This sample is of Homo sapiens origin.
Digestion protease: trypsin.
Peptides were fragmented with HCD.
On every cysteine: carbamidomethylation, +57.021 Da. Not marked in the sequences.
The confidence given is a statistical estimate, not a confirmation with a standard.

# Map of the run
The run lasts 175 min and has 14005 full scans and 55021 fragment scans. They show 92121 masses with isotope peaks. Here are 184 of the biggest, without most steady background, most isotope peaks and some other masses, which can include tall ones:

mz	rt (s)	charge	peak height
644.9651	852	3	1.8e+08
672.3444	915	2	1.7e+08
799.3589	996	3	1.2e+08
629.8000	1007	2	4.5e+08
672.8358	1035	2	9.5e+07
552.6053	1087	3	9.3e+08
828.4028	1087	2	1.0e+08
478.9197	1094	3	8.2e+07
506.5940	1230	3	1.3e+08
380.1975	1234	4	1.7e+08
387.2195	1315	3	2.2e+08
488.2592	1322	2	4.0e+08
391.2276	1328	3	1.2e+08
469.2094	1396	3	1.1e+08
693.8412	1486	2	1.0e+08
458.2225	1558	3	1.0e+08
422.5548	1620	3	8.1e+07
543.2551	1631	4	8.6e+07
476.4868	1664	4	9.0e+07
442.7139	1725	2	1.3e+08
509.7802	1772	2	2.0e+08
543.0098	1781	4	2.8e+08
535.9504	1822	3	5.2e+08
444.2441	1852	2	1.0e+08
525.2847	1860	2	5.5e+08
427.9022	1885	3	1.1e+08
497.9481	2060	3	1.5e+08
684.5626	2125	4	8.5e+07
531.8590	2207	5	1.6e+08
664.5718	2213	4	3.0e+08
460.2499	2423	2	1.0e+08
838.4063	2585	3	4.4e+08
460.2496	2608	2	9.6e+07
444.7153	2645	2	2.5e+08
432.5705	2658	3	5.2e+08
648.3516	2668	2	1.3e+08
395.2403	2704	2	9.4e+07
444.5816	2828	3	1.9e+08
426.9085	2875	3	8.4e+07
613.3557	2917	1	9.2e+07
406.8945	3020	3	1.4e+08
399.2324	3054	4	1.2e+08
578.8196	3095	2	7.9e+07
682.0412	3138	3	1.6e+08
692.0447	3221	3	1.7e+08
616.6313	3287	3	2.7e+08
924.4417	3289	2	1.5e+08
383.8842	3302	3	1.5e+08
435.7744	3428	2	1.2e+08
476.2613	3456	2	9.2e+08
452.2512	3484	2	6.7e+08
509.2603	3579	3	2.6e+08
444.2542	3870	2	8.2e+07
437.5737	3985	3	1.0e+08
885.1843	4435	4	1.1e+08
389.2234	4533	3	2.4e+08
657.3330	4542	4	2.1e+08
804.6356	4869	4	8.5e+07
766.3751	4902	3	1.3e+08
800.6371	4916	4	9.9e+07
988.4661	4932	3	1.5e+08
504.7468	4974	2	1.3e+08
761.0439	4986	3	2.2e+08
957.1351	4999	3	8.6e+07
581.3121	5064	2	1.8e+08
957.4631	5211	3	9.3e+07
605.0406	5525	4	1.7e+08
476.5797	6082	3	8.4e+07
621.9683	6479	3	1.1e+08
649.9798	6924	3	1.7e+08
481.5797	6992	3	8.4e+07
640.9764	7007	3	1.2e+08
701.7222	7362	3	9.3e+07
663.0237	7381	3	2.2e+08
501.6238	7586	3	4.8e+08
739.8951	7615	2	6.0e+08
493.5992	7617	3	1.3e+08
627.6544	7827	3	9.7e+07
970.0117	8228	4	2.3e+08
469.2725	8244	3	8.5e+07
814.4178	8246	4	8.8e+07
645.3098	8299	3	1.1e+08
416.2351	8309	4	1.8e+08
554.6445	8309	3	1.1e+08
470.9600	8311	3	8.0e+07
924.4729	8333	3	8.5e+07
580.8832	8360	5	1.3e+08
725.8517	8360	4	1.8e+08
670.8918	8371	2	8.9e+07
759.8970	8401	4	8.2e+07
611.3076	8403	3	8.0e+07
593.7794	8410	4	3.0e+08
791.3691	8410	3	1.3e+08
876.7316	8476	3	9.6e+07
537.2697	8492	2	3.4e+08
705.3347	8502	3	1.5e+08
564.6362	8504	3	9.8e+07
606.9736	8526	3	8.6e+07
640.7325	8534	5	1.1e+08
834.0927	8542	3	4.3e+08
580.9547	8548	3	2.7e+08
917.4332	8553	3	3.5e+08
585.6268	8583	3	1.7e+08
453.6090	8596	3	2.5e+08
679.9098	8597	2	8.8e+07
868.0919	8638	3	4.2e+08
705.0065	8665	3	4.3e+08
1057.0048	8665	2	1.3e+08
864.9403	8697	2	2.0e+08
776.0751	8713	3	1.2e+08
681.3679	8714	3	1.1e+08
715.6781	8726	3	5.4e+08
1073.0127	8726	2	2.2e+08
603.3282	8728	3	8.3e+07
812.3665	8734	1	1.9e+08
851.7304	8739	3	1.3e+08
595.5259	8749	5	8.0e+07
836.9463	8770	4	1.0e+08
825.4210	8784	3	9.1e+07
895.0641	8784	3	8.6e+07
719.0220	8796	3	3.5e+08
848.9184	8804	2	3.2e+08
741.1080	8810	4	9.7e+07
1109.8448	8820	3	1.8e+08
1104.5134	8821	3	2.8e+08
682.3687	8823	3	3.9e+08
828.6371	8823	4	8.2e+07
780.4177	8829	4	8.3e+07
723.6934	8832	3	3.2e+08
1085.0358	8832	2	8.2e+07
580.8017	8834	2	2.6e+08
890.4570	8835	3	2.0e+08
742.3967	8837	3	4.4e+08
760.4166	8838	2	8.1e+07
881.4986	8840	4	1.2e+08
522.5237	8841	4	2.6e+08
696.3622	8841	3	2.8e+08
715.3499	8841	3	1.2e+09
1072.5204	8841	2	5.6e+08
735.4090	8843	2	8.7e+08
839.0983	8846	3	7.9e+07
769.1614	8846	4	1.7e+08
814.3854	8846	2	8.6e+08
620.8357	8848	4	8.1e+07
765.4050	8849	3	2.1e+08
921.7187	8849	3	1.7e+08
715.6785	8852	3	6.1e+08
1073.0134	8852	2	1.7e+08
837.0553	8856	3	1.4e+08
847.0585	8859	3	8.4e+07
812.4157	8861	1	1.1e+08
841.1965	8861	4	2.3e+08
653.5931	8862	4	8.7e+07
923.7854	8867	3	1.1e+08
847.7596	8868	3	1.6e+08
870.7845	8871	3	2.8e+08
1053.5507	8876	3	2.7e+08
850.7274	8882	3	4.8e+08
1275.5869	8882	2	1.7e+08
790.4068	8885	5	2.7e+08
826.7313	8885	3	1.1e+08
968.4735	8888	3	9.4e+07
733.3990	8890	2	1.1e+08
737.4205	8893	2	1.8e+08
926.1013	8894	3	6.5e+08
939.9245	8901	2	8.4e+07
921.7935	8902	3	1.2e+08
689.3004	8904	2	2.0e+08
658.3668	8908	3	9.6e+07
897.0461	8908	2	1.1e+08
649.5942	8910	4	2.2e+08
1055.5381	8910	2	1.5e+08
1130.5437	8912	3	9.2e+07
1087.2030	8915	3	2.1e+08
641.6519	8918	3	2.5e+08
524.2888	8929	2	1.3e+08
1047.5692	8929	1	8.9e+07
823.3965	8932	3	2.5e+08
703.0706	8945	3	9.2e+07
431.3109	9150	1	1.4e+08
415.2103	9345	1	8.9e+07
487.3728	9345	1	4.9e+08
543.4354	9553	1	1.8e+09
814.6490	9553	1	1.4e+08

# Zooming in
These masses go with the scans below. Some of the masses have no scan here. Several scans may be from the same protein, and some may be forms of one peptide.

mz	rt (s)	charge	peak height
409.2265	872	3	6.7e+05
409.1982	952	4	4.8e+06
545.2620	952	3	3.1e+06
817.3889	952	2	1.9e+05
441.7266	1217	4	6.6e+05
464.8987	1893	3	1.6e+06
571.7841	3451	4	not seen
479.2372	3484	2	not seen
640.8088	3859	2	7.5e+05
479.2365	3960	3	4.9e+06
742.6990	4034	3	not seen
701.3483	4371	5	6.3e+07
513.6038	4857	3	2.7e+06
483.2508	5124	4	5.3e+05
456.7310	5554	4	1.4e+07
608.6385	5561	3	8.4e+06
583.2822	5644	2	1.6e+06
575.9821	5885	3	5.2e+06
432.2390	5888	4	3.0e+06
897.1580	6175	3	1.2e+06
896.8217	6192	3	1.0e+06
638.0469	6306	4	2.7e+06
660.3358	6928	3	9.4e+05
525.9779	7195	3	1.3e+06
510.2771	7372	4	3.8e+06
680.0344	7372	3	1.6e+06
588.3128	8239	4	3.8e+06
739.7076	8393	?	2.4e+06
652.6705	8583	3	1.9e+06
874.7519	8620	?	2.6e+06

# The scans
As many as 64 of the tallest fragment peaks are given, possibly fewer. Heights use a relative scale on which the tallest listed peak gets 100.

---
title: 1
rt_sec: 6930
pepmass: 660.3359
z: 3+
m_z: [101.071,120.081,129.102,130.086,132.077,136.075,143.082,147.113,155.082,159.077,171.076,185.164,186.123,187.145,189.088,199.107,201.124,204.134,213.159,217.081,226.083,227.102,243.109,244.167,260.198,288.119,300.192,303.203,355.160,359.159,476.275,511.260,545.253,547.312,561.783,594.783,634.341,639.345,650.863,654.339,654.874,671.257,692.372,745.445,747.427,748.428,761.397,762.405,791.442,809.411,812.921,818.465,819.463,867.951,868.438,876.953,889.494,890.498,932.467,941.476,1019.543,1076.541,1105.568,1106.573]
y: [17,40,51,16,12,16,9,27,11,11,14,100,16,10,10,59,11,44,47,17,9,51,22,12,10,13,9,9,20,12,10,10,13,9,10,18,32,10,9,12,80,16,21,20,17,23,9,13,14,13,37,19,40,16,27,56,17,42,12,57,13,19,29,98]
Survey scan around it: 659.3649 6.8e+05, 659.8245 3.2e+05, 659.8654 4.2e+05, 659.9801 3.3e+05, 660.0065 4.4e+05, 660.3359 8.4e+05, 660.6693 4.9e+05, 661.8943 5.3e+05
Candidate: PEQSNDYRVVVFGAGGVGK
Certainty: confident
Fragment annotation: 147.113 = y1, 204.134 = y2, 303.203 = y3, 692.372 = y8, 791.442 = y9, 654.874 = y13^2, 812.921 = y16^2, 876.953 = y17^2, 941.476 = y18^2, 227.102 = b2, 355.160 = b3, 671.257 = b6, 545.253 = b9^2, 594.783 = b10^2, 129.102 = y1-H2O, 130.086 = y1-NH3, 186.123 = y2-H2O, 867.951 = y17-H2O^2, 868.438 = y17-NH3^2, 932.467 = y18-H2O^2, 199.107 = a2, 654.339 = precursor-H2O^3, 243.109 = int(GAGG), 101.071 = immonium Q, 120.081 = immonium F, 136.075 = immonium Y
Probable second peptide in the scan: VLSEAAISASLEK/2 at m/z 659.37, with 213.159 = b2, 300.192 = b3, 634.341 = y6, 747.427 = y7, 818.465 = y8, 889.494 = y9, 1105.568 = y11

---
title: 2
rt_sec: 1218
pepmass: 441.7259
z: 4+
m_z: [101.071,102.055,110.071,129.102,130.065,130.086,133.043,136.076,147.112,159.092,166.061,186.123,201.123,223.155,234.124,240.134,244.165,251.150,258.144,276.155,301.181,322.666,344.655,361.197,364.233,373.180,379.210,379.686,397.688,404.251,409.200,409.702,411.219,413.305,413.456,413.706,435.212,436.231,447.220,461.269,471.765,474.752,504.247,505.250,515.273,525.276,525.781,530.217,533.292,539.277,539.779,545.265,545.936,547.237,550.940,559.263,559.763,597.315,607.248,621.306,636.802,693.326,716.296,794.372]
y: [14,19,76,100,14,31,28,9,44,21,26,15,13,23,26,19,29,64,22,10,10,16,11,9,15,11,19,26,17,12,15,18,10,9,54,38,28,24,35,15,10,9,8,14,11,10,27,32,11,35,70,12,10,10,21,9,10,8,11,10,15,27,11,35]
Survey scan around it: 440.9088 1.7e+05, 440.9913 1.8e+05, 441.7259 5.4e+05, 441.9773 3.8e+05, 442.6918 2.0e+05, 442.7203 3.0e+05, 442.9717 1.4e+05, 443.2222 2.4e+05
Candidate: LHLQHQNVTCEKEK
Certainty: confident
Fragment annotation: 147.112 = y1, 276.155 = y2, 404.251 = y3, 533.292 = y4, 693.326 = y5, 794.372 = y6, 397.688 = y6^2, 447.220 = y7^2, 504.247 = y8^2, 636.802 = y10^2, 505.250 = y12^3, 550.940 = y13^3, 413.456 = y13^4, 251.150 = b2, 364.233 = b3, 379.210 = b6^2, 436.231 = b7^2, 129.102 = y1-H2O, 130.086 = y1-NH3, 258.144 = y2-H2O, 515.273 = y4-H2O, 559.263 = y9-H2O^2, 559.763 = y9-NH3^2, 223.155 = a2, 101.071 = immonium Q, 102.055 = immonium E, 110.071 = immonium H, 133.043 = immonium C(cam), 413.706 = y13^4 M+1

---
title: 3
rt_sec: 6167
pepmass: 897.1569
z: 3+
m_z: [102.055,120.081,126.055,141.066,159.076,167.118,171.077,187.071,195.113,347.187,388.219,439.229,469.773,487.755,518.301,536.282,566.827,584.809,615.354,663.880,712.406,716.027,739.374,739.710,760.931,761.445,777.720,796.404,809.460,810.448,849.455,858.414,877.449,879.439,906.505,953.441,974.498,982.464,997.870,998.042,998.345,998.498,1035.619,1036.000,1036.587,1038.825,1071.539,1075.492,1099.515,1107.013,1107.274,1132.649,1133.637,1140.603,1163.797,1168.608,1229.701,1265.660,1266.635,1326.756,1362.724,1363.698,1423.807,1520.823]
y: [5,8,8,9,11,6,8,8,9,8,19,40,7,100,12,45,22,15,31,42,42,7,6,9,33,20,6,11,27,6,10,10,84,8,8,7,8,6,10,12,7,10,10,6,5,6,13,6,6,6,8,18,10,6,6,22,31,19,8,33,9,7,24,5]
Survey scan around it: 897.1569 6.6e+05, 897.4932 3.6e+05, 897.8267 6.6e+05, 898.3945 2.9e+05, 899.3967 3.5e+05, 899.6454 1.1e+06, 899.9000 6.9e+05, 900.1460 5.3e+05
Candidate: (+43.01)-AAPEPARAAPPPPPPPPPPPGADRVVK
Certainty: unlikely
Fragment annotation: 469.773 = y9^2, 518.301 = y10^2, 1132.649 = y11, 566.827 = y11^2, 1229.701 = y12, 615.354 = y12^2, 1326.756 = y13, 663.880 = y13^2, 1423.807 = y14, 712.406 = y14^2, 760.931 = y15^2, 809.460 = y16^2, 906.505 = y18^2, 1363.698 = b14, 102.055 = immonium E

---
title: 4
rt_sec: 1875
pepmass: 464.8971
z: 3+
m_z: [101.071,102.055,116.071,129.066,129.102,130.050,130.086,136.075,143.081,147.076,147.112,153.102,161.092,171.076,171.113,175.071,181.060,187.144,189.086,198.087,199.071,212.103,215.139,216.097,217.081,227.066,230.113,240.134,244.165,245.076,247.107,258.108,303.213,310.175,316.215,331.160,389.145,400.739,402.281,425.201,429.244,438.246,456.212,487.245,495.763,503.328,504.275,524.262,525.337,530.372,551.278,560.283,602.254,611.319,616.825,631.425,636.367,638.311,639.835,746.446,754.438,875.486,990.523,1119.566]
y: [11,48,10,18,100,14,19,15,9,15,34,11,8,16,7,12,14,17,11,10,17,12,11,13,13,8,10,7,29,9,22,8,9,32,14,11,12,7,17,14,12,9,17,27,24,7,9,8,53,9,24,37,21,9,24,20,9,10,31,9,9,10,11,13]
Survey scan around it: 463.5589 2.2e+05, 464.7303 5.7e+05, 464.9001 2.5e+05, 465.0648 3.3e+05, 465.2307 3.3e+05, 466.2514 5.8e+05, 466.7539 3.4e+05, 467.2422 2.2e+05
Candidate: CILCGKHVDYK
Certainty: probable
Fragment annotation: 147.112 = y1, 310.175 = y2, 425.201 = y3, 1119.566 = y9, 560.283 = y9^2, 616.825 = y10^2, 129.102 = y1-H2O, 130.086 = y1-NH3, 147.076 = y2-NH3^2, 551.278 = y9-H2O^2, 136.075 = immonium Y

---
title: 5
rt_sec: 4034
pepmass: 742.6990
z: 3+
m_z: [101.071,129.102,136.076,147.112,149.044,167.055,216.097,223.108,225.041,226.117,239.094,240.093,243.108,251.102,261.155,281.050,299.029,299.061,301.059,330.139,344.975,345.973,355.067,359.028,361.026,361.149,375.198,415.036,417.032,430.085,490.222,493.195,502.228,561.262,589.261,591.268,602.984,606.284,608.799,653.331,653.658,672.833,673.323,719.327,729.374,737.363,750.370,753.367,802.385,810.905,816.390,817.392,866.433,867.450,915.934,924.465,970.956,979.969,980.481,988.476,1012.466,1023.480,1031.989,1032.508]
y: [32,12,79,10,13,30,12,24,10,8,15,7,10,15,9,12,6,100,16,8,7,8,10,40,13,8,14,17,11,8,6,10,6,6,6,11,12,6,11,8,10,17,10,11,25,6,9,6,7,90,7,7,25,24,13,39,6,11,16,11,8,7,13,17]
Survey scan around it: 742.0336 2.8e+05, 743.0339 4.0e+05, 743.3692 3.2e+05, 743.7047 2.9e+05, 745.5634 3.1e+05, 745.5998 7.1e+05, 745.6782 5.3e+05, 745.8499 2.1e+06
Candidate: YSQNIYIQNRNIQTDNNK
Certainty: confident
Fragment annotation: 147.112 = y1, 261.155 = y2, 375.198 = y3, 490.222 = y4, 591.268 = y5, 719.327 = y6, 608.799 = y10^2, 672.833 = y11^2, 729.374 = y12^2, 810.905 = y13^2, 867.450 = y14^2, 924.465 = y15^2, 251.102 = b2, 493.195 = b4, 606.284 = b5, 129.102 = y1-H2O, 802.385 = y13-NH3^2, 979.969 = y16-NH3^2, 361.149 = b3-H2O, 589.261 = b5-NH3, 1031.989 = b17-NH3^2, 223.108 = a2, 216.097 = int(SQ), 243.108 = int(QN), 330.139 = int(SQN), 101.071 = immonium Q, 136.076 = immonium Y

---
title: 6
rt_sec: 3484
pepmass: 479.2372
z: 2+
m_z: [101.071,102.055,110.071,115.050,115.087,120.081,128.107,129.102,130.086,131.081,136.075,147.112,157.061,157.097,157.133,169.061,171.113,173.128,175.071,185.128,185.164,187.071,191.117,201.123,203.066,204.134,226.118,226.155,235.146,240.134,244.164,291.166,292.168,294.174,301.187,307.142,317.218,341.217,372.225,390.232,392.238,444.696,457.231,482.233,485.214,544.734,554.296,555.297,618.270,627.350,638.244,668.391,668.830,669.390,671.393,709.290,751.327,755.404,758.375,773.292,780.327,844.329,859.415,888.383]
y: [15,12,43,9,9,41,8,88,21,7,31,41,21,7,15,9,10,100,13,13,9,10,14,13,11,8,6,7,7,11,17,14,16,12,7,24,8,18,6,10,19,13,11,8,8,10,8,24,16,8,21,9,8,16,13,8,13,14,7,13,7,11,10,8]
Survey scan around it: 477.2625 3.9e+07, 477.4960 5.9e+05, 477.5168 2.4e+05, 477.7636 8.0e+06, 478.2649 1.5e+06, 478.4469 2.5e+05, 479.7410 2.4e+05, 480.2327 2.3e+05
Candidate: SDGAFYAVK
Certainty: possible
Fragment annotation: 147.112 = y1, 317.218 = y3, 627.350 = y5, 755.404 = y7, 203.066 = b2, 129.102 = y1-H2O, 130.086 = y1-NH3, 175.071 = a2, 120.081 = immonium F, 136.075 = immonium Y

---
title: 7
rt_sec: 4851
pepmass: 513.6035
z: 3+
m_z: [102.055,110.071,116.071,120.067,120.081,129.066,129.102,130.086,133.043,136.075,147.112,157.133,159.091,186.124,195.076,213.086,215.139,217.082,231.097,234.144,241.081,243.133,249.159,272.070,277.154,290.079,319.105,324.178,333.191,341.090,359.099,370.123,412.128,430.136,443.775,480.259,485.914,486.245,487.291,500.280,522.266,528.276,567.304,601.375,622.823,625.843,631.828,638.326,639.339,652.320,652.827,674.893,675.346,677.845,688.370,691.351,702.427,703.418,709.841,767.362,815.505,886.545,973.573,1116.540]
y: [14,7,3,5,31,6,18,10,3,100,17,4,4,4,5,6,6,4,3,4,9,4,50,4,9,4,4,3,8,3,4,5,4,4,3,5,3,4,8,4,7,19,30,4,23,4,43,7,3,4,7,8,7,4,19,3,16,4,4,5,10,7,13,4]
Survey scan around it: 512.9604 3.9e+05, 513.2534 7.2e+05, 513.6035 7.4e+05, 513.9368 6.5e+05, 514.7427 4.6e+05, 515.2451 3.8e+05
Candidate: YLECSALTQRGLK
Certainty: confident
Fragment annotation: 147.112 = y1, 601.375 = y5, 702.427 = y6, 815.505 = y7, 886.545 = y8, 443.775 = y8^2, 973.573 = y9, 487.291 = y9^2, 567.304 = y10^2, 631.828 = y11^2, 688.370 = y12^2, 277.154 = b2, 129.102 = y1-H2O, 130.086 = y1-NH3, 622.823 = y11-H2O^2, 249.159 = a2, 215.139 = int(LT), 243.133 = int(LE), 272.070 = int(EC-H2O), 290.079 = int(EC), 319.105 = int(CSA), 102.055 = immonium E, 133.043 = immonium C(cam), 136.075 = immonium Y

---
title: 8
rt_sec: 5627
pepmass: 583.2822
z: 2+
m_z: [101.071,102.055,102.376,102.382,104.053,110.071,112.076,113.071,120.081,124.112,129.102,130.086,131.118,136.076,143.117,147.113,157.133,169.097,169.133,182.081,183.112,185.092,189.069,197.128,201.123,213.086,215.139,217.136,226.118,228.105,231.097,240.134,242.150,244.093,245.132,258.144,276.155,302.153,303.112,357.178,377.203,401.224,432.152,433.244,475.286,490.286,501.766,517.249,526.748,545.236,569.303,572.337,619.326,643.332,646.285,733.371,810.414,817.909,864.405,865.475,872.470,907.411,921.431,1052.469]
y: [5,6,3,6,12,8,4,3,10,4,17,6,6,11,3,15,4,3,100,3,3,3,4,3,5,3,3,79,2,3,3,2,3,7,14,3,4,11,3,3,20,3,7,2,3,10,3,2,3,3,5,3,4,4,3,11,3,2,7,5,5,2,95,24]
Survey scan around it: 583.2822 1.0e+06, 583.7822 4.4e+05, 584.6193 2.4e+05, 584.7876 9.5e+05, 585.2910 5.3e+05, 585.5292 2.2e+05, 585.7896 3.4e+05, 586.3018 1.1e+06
Candidate: LMGMNEITEK
Certainty: confident
Fragment annotation: 147.113 = y1, 276.155 = y2, 377.203 = y3, 490.286 = y4, 619.326 = y5, 733.371 = y6, 864.405 = y7, 921.431 = y8, 1052.469 = y9, 245.132 = b2, 302.153 = b3, 129.102 = y1-H2O, 130.086 = y1-NH3, 258.144 = y2-H2O, 217.136 = a2, 189.069 = int(MG), 197.128 = int(IT-H2O), 213.086 = int(TE-H2O), 215.139 = int(IT), 231.097 = int(TE), 244.093 = int(NE), 303.112 = int(GMN), 357.178 = int(NEI), 432.152 = int(GMNE), 102.055 = immonium E, 104.053 = immonium M

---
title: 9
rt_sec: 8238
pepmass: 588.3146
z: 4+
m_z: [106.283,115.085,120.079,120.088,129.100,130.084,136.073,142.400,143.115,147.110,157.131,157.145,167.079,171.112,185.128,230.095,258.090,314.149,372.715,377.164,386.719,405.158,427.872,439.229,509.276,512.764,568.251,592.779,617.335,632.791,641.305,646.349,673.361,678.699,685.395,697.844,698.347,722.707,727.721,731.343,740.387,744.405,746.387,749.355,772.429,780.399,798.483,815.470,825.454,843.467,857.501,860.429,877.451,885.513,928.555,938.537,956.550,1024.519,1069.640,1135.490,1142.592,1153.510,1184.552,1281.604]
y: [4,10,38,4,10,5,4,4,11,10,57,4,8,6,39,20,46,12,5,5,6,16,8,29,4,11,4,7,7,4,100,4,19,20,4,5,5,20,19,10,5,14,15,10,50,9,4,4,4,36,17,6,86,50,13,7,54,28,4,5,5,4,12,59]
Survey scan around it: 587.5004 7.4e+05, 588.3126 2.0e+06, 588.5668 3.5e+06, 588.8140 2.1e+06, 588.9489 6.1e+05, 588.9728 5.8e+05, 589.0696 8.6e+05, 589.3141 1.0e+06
Candidate: IASASRVTAVIPCFPYARQDK
Certainty: confident
Fragment annotation: 147.110 = y1, 617.335 = y5, 780.399 = y6, 877.451 = y7, 439.229 = y7^2, 1024.519 = y8, 512.764 = y8^2, 1184.552 = y9, 592.779 = y9^2, 1281.604 = y10, 641.305 = y10^2, 427.872 = y10^3, 697.844 = y11^2, 722.707 = y19^3, 746.387 = y20^3, 185.128 = b2, 685.395 = b7, 956.550 = b10, 1069.640 = b11, 130.084 = y1-NH3, 860.429 = y7-NH3, 632.791 = y10-NH3^2, 938.537 = b10-H2O, 157.131 = a2, 928.555 = a10, 171.112 = int(AV), 230.095 = int(PC-CO), 258.090 = int(PC), 405.158 = int(PCF), 731.343 = int(PYARQD), 120.079 = immonium F, 136.073 = immonium Y, 698.347 = y11^2 M+1

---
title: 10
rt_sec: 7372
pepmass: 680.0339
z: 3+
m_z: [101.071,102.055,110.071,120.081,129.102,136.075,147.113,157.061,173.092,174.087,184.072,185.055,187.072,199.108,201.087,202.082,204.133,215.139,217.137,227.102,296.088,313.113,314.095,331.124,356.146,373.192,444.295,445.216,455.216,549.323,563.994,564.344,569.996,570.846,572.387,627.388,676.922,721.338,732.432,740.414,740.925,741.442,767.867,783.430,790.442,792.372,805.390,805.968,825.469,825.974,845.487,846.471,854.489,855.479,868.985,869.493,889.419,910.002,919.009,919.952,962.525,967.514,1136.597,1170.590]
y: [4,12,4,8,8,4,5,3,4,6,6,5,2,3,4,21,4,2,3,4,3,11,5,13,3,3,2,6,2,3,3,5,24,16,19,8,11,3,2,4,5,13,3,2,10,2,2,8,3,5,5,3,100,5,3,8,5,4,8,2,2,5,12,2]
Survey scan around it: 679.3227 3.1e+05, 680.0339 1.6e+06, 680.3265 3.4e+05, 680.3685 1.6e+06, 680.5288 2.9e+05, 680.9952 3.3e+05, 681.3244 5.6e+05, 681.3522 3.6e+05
Candidate: NSEPEEVIPSRLDIRVGK
Certainty: confident
Fragment annotation: 147.113 = y1, 204.133 = y2, 572.387 = y5, 570.846 = y10^2, 627.388 = y11^2, 676.922 = y12^2, 741.442 = y13^2, 805.968 = y14^2, 854.489 = y15^2, 569.996 = y15^3, 919.009 = y16^2, 962.525 = y17^2, 202.082 = b2, 331.124 = b3, 129.102 = y1-H2O, 732.432 = y13-H2O^2, 845.487 = y15-H2O^2, 910.002 = y16-H2O^2, 184.072 = b2-H2O, 185.055 = b2-NH3, 313.113 = b3-H2O, 314.095 = b3-NH3, 174.087 = a2, 199.108 = int(EP-CO), 227.102 = int(EP), 356.146 = int(EPE), 455.216 = int(PEEV), 102.055 = immonium E

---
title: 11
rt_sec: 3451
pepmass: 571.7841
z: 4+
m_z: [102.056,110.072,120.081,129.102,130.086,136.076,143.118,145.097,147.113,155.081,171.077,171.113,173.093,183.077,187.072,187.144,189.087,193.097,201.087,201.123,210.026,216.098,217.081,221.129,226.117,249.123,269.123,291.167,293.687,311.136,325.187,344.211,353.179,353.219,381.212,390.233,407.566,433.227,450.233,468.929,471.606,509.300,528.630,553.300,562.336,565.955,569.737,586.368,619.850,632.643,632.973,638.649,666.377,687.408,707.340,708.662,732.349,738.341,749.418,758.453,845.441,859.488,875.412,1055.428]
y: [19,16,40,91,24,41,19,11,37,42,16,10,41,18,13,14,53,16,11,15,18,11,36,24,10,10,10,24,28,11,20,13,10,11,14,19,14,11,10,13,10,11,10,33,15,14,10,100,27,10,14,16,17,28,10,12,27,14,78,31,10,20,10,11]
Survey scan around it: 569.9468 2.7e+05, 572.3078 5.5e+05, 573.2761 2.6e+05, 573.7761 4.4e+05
Candidate: EAGLSQSHDDLSNATATPSVRK
Certainty: probable
Fragment annotation: 147.113 = y1, 586.368 = y5, 293.687 = y5^2, 687.408 = y6, 344.211 = y6^2, 758.453 = y7, 859.488 = y8, 638.649 = y18^3, 201.087 = b2, 129.102 = y1-H2O, 130.086 = y1-NH3, 183.077 = b2-H2O, 353.179 = b4-H2O, 102.056 = a1, 173.093 = a2, 110.072 = immonium H

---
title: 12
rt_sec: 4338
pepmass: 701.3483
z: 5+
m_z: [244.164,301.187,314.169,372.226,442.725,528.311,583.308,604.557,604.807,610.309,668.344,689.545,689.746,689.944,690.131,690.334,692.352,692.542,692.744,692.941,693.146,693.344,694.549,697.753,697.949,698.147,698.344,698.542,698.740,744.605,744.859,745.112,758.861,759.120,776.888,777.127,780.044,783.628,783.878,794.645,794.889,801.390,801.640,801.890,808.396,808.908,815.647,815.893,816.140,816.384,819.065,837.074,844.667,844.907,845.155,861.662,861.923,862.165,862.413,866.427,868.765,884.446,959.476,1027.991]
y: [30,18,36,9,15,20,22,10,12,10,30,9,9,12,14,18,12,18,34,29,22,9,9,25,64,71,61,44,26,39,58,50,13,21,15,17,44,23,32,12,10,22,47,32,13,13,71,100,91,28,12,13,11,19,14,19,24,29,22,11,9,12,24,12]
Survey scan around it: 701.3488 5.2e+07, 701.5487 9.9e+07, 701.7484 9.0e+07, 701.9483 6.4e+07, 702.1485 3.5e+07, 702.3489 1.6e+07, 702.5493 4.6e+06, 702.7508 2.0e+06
Candidate: no peptide assigned

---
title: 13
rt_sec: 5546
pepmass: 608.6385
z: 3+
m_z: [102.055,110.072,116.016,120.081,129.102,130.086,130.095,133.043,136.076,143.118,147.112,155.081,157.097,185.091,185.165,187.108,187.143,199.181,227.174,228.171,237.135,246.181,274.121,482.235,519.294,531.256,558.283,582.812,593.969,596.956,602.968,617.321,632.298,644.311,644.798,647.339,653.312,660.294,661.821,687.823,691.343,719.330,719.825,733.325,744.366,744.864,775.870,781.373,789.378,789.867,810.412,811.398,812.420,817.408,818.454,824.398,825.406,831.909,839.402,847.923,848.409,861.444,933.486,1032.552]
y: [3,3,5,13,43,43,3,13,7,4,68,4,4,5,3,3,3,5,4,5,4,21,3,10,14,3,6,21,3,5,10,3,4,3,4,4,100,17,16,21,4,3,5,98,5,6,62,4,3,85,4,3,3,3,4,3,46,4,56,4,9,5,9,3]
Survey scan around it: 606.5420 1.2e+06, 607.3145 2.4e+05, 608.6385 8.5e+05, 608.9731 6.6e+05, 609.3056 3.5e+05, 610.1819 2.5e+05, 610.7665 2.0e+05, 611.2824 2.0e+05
Candidate: SGTEREFRGLGDCLVK
Certainty: confident
Fragment annotation: 147.112 = y1, 246.181 = y2, 519.294 = y4, 691.343 = y6, 861.444 = y8, 582.812 = y10^2, 647.339 = y11^2, 531.256 = b5, 660.294 = b6, 482.235 = b8^2, 653.312 = b12^2, 733.325 = b13^2, 789.867 = b14^2, 839.402 = b15^2, 129.102 = y1-H2O, 130.086 = y1-NH3, 228.171 = y2-H2O, 831.909 = y14-NH3^2, 558.283 = b10-H2O^2, 644.311 = b12-H2O^2, 644.798 = b12-NH3^2, 632.298 = a6, 602.968 = precursor-NH3^3, 274.121 = int(CL), 102.055 = immonium E, 120.081 = immonium F, 133.043 = immonium C(cam)

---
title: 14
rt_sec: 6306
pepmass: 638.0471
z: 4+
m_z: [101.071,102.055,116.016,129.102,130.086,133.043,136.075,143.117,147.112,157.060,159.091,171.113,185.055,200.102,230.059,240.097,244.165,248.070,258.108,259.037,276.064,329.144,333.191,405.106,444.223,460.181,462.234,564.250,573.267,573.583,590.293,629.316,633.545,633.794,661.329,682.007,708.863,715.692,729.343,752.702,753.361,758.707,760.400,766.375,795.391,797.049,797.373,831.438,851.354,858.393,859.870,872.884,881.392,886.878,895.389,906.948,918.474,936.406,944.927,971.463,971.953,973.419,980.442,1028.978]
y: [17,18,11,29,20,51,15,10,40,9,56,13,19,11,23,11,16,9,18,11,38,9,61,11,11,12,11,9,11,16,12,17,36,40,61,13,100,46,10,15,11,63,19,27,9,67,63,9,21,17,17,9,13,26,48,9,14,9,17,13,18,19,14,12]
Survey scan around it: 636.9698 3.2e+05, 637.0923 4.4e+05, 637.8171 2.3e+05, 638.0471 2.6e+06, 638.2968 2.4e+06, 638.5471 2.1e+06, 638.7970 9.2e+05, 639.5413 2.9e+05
Candidate: CDETQREVDTREAQAVAQEWK
Certainty: confident
Fragment annotation: 147.112 = y1, 333.191 = y2, 462.234 = y3, 590.293 = y4, 661.329 = y5, 760.400 = y6, 831.438 = y7, 708.863 = y12^2, 766.375 = y13^2, 682.007 = y17^3, 715.692 = y18^3, 758.707 = y19^3, 797.049 = y20^3, 276.064 = b2, 405.106 = b3, 460.181 = b7^2, 859.870 = b14^2, 573.583 = b14^3, 895.389 = b15^2, 944.927 = b16^2, 980.442 = b17^2, 129.102 = y1-H2O, 130.086 = y1-NH3, 444.223 = y3-H2O, 573.267 = y4-NH3, 851.354 = b14-NH3^2, 886.878 = b15-NH3^2, 936.406 = b16-NH3^2, 133.043 = a1, 248.070 = a2, 633.545 = precursor-H2O^4, 633.794 = precursor-NH3^4, 143.117 = int(AV-CO), 171.113 = int(AV), 200.102 = int(AQ), 240.097 = int(QE-H2O), 258.108 = int(QE), 329.144 = int(EAQ), 101.071 = immonium Q, 102.055 = immonium E, 159.091 = immonium W

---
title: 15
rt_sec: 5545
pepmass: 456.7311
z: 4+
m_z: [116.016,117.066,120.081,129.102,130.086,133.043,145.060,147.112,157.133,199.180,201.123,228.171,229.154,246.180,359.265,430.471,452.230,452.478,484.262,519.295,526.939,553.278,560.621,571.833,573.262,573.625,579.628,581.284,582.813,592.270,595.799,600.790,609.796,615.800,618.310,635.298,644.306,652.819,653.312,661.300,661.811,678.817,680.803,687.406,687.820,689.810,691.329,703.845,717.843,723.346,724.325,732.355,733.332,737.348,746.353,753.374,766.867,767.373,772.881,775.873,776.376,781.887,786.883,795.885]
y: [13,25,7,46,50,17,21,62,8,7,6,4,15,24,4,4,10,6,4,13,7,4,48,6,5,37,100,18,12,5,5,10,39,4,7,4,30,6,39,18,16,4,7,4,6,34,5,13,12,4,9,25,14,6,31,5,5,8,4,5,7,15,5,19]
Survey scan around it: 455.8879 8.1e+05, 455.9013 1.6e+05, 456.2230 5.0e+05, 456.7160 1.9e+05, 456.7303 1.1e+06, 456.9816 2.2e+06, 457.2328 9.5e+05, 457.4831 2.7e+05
Same neutral mass as scan 13, in a different charge state and at about the same time. The peaks in common include scan 13's b12^2, b13^2, y1, y2, y4 and y10^2.
Candidate: SGTEREFRGLGDCLVK
Certainty: confident
Fragment annotation: 147.112 = y1, 246.180 = y2, 359.265 = y3, 519.295 = y4, 582.813 = y10^2, 526.939 = y13^3, 560.621 = y14^3, 579.628 = y15^3, 145.060 = b2, 595.799 = b11^2, 653.312 = b12^2, 733.332 = b13^2, 129.102 = y1-H2O, 130.086 = y1-NH3, 228.171 = y2-H2O, 229.154 = y2-NH3, 644.306 = b12-H2O^2, 724.325 = b13-H2O^2, 117.066 = a2, 452.230 = precursor-H2O^4, 452.478 = precursor-NH3^4, 120.081 = immonium F, 133.043 = immonium C(cam)

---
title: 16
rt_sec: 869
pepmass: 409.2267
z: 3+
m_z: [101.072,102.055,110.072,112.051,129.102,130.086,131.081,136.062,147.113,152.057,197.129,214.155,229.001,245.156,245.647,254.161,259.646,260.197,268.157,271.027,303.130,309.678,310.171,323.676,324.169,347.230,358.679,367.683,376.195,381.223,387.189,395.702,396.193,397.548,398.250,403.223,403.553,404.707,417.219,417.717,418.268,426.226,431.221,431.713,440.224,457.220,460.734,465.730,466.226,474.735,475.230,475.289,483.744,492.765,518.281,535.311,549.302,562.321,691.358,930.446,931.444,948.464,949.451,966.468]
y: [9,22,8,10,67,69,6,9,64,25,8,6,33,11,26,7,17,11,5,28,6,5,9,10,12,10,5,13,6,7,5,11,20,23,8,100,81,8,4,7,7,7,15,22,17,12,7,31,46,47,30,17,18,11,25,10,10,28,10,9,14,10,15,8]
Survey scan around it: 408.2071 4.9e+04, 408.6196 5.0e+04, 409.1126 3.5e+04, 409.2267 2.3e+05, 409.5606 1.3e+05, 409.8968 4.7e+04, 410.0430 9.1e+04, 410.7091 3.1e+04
Candidate: QIRHESGASIK
Certainty: confident
Fragment annotation: 147.113 = y1, 260.197 = y2, 347.230 = y3, 418.268 = y4, 475.289 = y5, 562.321 = y6, 691.358 = y7, 492.765 = y9^2, 549.302 = y10^2, 398.250 = b3, 535.311 = b4, 268.157 = b4^2, 376.195 = b6^2, 404.707 = b7^2, 440.224 = b8^2, 966.468 = b9, 483.744 = b9^2, 129.102 = y1-H2O, 130.086 = y1-NH3, 381.223 = b3-NH3, 518.281 = b4-NH3, 259.646 = b4-NH3^2, 323.676 = b5-H2O^2, 324.169 = b5-NH3^2, 367.683 = b6-NH3^2, 395.702 = b7-H2O^2, 396.193 = b7-NH3^2, 431.221 = b8-H2O^2, 431.713 = b8-NH3^2, 948.464 = b9-H2O, 949.451 = b9-NH3, 474.735 = b9-H2O^2, 475.230 = b9-NH3^2, 101.072 = a1, 214.155 = a2, 403.223 = precursor-H2O^3, 403.553 = precursor-NH3^3, 303.130 = int(SGAS), 102.055 = immonium E, 110.072 = immonium H

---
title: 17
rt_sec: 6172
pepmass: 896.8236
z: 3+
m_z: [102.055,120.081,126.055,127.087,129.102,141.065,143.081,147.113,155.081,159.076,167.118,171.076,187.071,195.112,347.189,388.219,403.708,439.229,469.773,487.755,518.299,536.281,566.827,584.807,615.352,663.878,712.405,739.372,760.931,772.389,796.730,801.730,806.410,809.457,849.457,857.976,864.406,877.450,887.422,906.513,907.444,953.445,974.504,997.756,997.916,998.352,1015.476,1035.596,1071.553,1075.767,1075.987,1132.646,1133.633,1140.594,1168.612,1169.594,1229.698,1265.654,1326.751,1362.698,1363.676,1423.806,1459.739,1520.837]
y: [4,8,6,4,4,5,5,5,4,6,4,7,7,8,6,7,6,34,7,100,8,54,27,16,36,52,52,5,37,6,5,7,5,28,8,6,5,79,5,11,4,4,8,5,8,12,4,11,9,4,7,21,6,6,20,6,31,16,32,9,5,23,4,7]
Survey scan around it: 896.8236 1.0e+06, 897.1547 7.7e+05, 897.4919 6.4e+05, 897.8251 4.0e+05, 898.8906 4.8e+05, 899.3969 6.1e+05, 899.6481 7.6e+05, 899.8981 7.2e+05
Candidate: (+42.01)-AAPEPARAAPPPPPPPPPPPGADRVVK
Certainty: probable
Fragment annotation: 147.113 = y1, 469.773 = y9^2, 1035.596 = y10, 518.299 = y10^2, 1132.646 = y11, 566.827 = y11^2, 1229.698 = y12, 615.352 = y12^2, 1326.751 = y13, 663.878 = y13^2, 1423.806 = y14, 712.405 = y14^2, 760.931 = y15^2, 809.457 = y16^2, 857.976 = y17^2, 906.513 = y18^2, 806.410 = b8, 403.708 = b8^2, 877.450 = b9, 439.229 = b9^2, 974.504 = b10, 487.755 = b10^2, 1071.553 = b11, 536.281 = b11^2, 1168.612 = b12, 584.807 = b12^2, 1265.654 = b13, 129.102 = y1-H2O, 849.457 = a9, 127.087 = int(PG-CO), 143.081 = int(AA), 155.081 = int(PG), 159.076 = int(AD-CO), 167.118 = int(PP-CO), 187.071 = int(AD), 195.112 = int(PP), 102.055 = immonium E

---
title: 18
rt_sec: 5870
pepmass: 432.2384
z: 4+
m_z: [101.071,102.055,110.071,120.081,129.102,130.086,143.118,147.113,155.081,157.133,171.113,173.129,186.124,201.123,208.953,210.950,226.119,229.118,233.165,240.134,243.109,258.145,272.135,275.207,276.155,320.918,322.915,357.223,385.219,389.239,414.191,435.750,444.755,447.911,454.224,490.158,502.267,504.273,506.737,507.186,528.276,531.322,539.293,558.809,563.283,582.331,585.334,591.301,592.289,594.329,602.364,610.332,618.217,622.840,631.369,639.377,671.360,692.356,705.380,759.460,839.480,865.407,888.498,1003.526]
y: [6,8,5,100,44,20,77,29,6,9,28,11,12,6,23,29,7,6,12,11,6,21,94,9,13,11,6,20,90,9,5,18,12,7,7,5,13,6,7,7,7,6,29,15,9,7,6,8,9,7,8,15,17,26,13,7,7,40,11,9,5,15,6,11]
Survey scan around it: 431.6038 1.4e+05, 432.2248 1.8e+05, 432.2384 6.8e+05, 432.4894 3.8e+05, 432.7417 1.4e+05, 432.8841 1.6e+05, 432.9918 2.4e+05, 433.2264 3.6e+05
Candidate: RDLPGALDEKELIEK
Certainty: confident
Fragment annotation: 147.113 = y1, 276.155 = y2, 389.239 = y3, 631.369 = y5, 759.460 = y6, 888.498 = y7, 444.755 = y7^2, 1003.526 = y8, 502.267 = y8^2, 558.809 = y9^2, 594.329 = y10^2, 622.840 = y11^2, 671.360 = y12^2, 447.911 = y12^3, 272.135 = b2, 385.219 = b3, 539.293 = b5, 610.332 = b6, 129.102 = y1-H2O, 130.086 = y1-NH3, 258.145 = y2-H2O, 435.750 = y7-H2O^2, 357.223 = a3, 582.331 = a6, 155.081 = int(PG), 201.123 = int(DL-CO), 226.119 = int(PGA), 229.118 = int(DL), 102.055 = immonium E

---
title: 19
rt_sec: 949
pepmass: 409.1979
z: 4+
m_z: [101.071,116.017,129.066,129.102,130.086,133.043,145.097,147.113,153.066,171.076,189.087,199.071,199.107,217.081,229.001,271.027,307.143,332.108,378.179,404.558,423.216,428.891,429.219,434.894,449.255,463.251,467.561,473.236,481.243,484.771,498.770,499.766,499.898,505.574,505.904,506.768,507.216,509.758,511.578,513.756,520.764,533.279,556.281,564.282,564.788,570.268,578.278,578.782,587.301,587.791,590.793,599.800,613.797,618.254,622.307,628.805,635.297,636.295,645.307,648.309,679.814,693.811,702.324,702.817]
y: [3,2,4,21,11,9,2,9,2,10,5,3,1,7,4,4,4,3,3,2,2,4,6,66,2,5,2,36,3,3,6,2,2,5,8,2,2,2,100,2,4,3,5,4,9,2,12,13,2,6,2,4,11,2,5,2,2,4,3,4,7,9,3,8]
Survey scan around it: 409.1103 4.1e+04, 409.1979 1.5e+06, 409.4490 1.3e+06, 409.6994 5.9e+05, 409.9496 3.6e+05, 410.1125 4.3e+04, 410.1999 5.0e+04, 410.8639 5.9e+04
Candidate: TDDQRNRLQEACK
Certainty: confident
Fragment annotation: 147.113 = y1, 307.143 = y2, 378.179 = y3, 509.758 = y8^2, 434.894 = y10^3, 473.236 = y11^3, 511.578 = y12^3, 217.081 = b2, 332.108 = b3, 564.282 = b9^2, 628.805 = b10^2, 129.102 = y1-H2O, 130.086 = y1-NH3, 618.254 = y5-NH3, 199.071 = b2-H2O, 189.087 = a2, 101.071 = immonium Q, 133.043 = immonium C(cam)

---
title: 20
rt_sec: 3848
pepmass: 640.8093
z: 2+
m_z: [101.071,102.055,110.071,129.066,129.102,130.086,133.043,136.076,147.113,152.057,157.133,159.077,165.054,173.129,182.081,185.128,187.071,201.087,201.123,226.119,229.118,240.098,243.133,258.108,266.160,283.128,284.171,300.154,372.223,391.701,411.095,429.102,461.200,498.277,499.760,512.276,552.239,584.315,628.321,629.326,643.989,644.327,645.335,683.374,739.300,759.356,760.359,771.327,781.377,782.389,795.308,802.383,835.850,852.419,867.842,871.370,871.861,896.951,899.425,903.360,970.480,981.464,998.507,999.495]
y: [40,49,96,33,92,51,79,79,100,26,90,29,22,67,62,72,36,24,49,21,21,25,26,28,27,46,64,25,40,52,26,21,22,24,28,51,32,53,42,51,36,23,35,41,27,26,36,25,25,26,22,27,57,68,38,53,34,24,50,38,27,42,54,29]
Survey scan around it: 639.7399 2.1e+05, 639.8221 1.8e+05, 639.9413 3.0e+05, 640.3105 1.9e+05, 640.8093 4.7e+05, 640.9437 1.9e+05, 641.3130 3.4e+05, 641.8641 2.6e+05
Candidate: ADLEAQRDVTY
Certainty: confident
Fragment annotation: 182.081 = y1, 283.128 = y2, 781.377 = y6, 852.419 = y7, 981.464 = y8, 187.071 = b2, 300.154 = b3, 899.425 = b8, 159.077 = a2, 101.071 = immonium Q, 102.055 = immonium E, 136.076 = immonium Y

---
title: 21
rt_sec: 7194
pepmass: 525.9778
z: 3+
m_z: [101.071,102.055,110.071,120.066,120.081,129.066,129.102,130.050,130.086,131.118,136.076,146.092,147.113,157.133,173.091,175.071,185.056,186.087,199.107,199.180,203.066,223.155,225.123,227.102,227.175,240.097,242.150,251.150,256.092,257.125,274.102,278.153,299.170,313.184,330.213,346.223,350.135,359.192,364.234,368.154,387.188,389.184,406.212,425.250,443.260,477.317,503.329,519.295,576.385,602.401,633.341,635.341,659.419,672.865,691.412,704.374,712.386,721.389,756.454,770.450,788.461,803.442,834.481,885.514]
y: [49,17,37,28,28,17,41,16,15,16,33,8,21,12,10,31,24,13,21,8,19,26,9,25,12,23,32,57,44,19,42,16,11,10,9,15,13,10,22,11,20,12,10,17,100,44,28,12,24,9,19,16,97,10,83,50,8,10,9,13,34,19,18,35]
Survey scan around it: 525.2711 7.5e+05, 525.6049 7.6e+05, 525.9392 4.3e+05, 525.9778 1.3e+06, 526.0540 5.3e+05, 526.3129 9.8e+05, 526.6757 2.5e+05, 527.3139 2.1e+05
Candidate: HLLLVDPEGVVRTK
Certainty: confident
Fragment annotation: 147.113 = y1, 503.329 = y4, 602.401 = y5, 659.419 = y6, 330.213 = y6^2, 885.514 = y8, 443.260 = y8^2, 251.150 = b2, 364.234 = b3, 477.317 = b4, 576.385 = b5, 691.412 = b6, 788.461 = b7, 129.102 = y1-H2O, 130.086 = y1-NH3, 346.223 = b3-H2O, 770.450 = b7-H2O, 223.155 = a2, 199.107 = int(PE-CO), 199.180 = int(LL-CO), 227.102 = int(PE), 227.175 = int(LL), 102.055 = immonium E, 110.071 = immonium H
Probable second peptide in the scan: DSAIQQQVANLQMK/3 at m/z 525.27, with 203.066 = b2, 274.102 = b3, 278.153 = y2, 387.188 = b4, 406.212 = y3, 519.295 = y4, 633.341 = y5, 704.374 = y6, 803.442 = y7

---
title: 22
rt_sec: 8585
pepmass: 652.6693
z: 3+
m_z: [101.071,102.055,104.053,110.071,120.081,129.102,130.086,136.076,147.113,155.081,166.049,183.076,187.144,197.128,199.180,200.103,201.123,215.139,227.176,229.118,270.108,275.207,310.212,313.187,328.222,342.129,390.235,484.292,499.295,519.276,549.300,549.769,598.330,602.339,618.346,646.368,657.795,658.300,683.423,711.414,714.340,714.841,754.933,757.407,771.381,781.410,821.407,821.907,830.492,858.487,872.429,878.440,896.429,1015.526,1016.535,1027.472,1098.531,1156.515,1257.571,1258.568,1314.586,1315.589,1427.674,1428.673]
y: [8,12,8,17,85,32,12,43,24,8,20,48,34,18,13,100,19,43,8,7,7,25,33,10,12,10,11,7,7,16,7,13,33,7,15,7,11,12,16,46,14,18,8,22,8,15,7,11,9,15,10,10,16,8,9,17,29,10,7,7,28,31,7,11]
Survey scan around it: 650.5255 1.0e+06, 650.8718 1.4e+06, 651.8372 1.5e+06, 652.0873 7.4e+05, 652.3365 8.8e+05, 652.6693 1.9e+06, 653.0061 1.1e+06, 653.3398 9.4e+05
Candidate: RLVDNIFPEDPEDGLVK
Certainty: probable
Fragment annotation: 147.113 = y1, 757.407 = y7, 872.429 = y8, 1098.531 = y10, 549.769 = y10^2, 484.292 = b4, 598.330 = b5, 711.414 = b6, 858.487 = b7, 129.102 = y1-H2O, 130.086 = y1-NH3, 683.423 = a6, 830.492 = a7, 342.129 = int(PED), 102.055 = immonium E, 120.081 = immonium F

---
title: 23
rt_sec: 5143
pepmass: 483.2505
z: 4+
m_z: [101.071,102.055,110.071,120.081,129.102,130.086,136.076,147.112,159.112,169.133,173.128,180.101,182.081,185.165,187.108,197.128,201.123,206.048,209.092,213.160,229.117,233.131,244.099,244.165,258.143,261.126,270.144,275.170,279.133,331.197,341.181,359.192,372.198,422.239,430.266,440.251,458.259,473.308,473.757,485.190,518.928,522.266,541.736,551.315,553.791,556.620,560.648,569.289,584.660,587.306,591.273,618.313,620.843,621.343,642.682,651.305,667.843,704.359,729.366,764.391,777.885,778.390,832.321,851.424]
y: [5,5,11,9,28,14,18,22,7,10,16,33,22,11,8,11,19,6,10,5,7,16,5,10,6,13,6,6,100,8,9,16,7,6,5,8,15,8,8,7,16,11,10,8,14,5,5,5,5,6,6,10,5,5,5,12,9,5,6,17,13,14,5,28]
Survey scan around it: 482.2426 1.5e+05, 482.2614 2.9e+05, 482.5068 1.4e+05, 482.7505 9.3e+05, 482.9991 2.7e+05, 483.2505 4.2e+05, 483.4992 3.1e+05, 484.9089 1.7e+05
Candidate: LM(+15.99)LPDTCRSDHIVVQK picked at isotope +2
Certainty: probable
Fragment annotation: 147.112 = y1, 275.170 = y2, 473.308 = y4, 729.366 = y12^2, 556.620 = y14^3, 261.126 = b2, 777.885 = b13^2, 518.928 = b13^3, 129.102 = y1-H2O, 130.086 = y1-NH3, 258.143 = y2-NH3, 197.128 = b2-CH4SO, 233.131 = a2, 101.071 = immonium Q, 110.071 = immonium H, 778.390 = b13^2 M+1

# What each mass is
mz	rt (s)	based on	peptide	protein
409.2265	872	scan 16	QIRHESGASIK	HNRNPK
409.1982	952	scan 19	TDDQRNRLQEACK	PRKAR2B
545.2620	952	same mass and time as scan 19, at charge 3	TDDQRNRLQEACK	PRKAR2B
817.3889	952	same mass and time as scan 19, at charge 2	TDDQRNRLQEACK	PRKAR2B
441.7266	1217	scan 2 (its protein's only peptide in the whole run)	LHLQHQNVTCEKEK	CCDC136 (rests on one peptide)
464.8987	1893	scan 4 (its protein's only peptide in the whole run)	CILCGKHVDYK	MRPS18C (rests on one peptide)
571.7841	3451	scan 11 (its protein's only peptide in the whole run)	EAGLSQSHDDLSNATATPSVRK	C2CD2L (rests on one peptide)
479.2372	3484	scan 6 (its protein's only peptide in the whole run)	SDGAFYAVK (uncertain)	SGK2, if the peptide is right (rests on one peptide)
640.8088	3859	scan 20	ADLEAQRDVTY	RAB14
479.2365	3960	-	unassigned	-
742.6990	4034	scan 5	YSQNIYIQNRNIQTDNNK	PKP2
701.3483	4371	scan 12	unassigned	-
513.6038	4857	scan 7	YLECSALTQRGLK	RAC1 (or a close relative)
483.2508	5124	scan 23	LM(+15.99)LPDTCRSDHIVVQK picked at isotope +2	AP3B2
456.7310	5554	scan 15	SGTEREFRGLGDCLVK	SLC25A6
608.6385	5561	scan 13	SGTEREFRGLGDCLVK	SLC25A6
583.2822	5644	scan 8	LMGMNEITEK	AP3B2
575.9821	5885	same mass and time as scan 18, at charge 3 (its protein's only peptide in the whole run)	RDLPGALDEKELIEK	ARL8A (rests on one peptide)
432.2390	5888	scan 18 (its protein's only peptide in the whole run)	RDLPGALDEKELIEK	ARL8A (rests on one peptide)
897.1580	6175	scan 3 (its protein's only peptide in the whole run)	(+43.01)-AAPEPARAAPPPPPPPPPPPGADRVVK (only a guess)	PPP3CB, if the peptide is right (rests on one peptide)
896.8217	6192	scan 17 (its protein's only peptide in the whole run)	(+42.01)-AAPEPARAAPPPPPPPPPPPGADRVVK	PPP3CB (rests on one peptide)
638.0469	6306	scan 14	CDETQREVDTREAQAVAQEWK	DIRAS1
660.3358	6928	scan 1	PEQSNDYRVVVFGAGGVGK	DIRAS1
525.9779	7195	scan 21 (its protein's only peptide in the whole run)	HLLLVDPEGVVRTK	SHC1 (or a close relative) (rests on one peptide)
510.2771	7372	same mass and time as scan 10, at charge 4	NSEPEEVIPSRLDIRVGK	YARS1
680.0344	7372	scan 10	NSEPEEVIPSRLDIRVGK	YARS1
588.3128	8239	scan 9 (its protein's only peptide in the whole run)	IASASRVTAVIPCFPYARQDK	PRPS1L1 (or a close relative) (rests on one peptide)
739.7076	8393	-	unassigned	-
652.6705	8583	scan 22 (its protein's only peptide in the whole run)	RLVDNIFPEDPEDGLVK	EFR3B (rests on one peptide)
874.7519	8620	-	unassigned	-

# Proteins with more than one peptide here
- Scans 1 and 14: 2 peptides of GTP-binding protein Di-Ras1 (DIRAS1, O95057). These scans cover residues 2-20 and 123-143 of its 198 residues.
- Scans 8 and 23: 2 peptides of AP-3 complex subunit beta-2 (AP3B2, Q13367). These scans cover residues 989-1014 of its 1082 residues.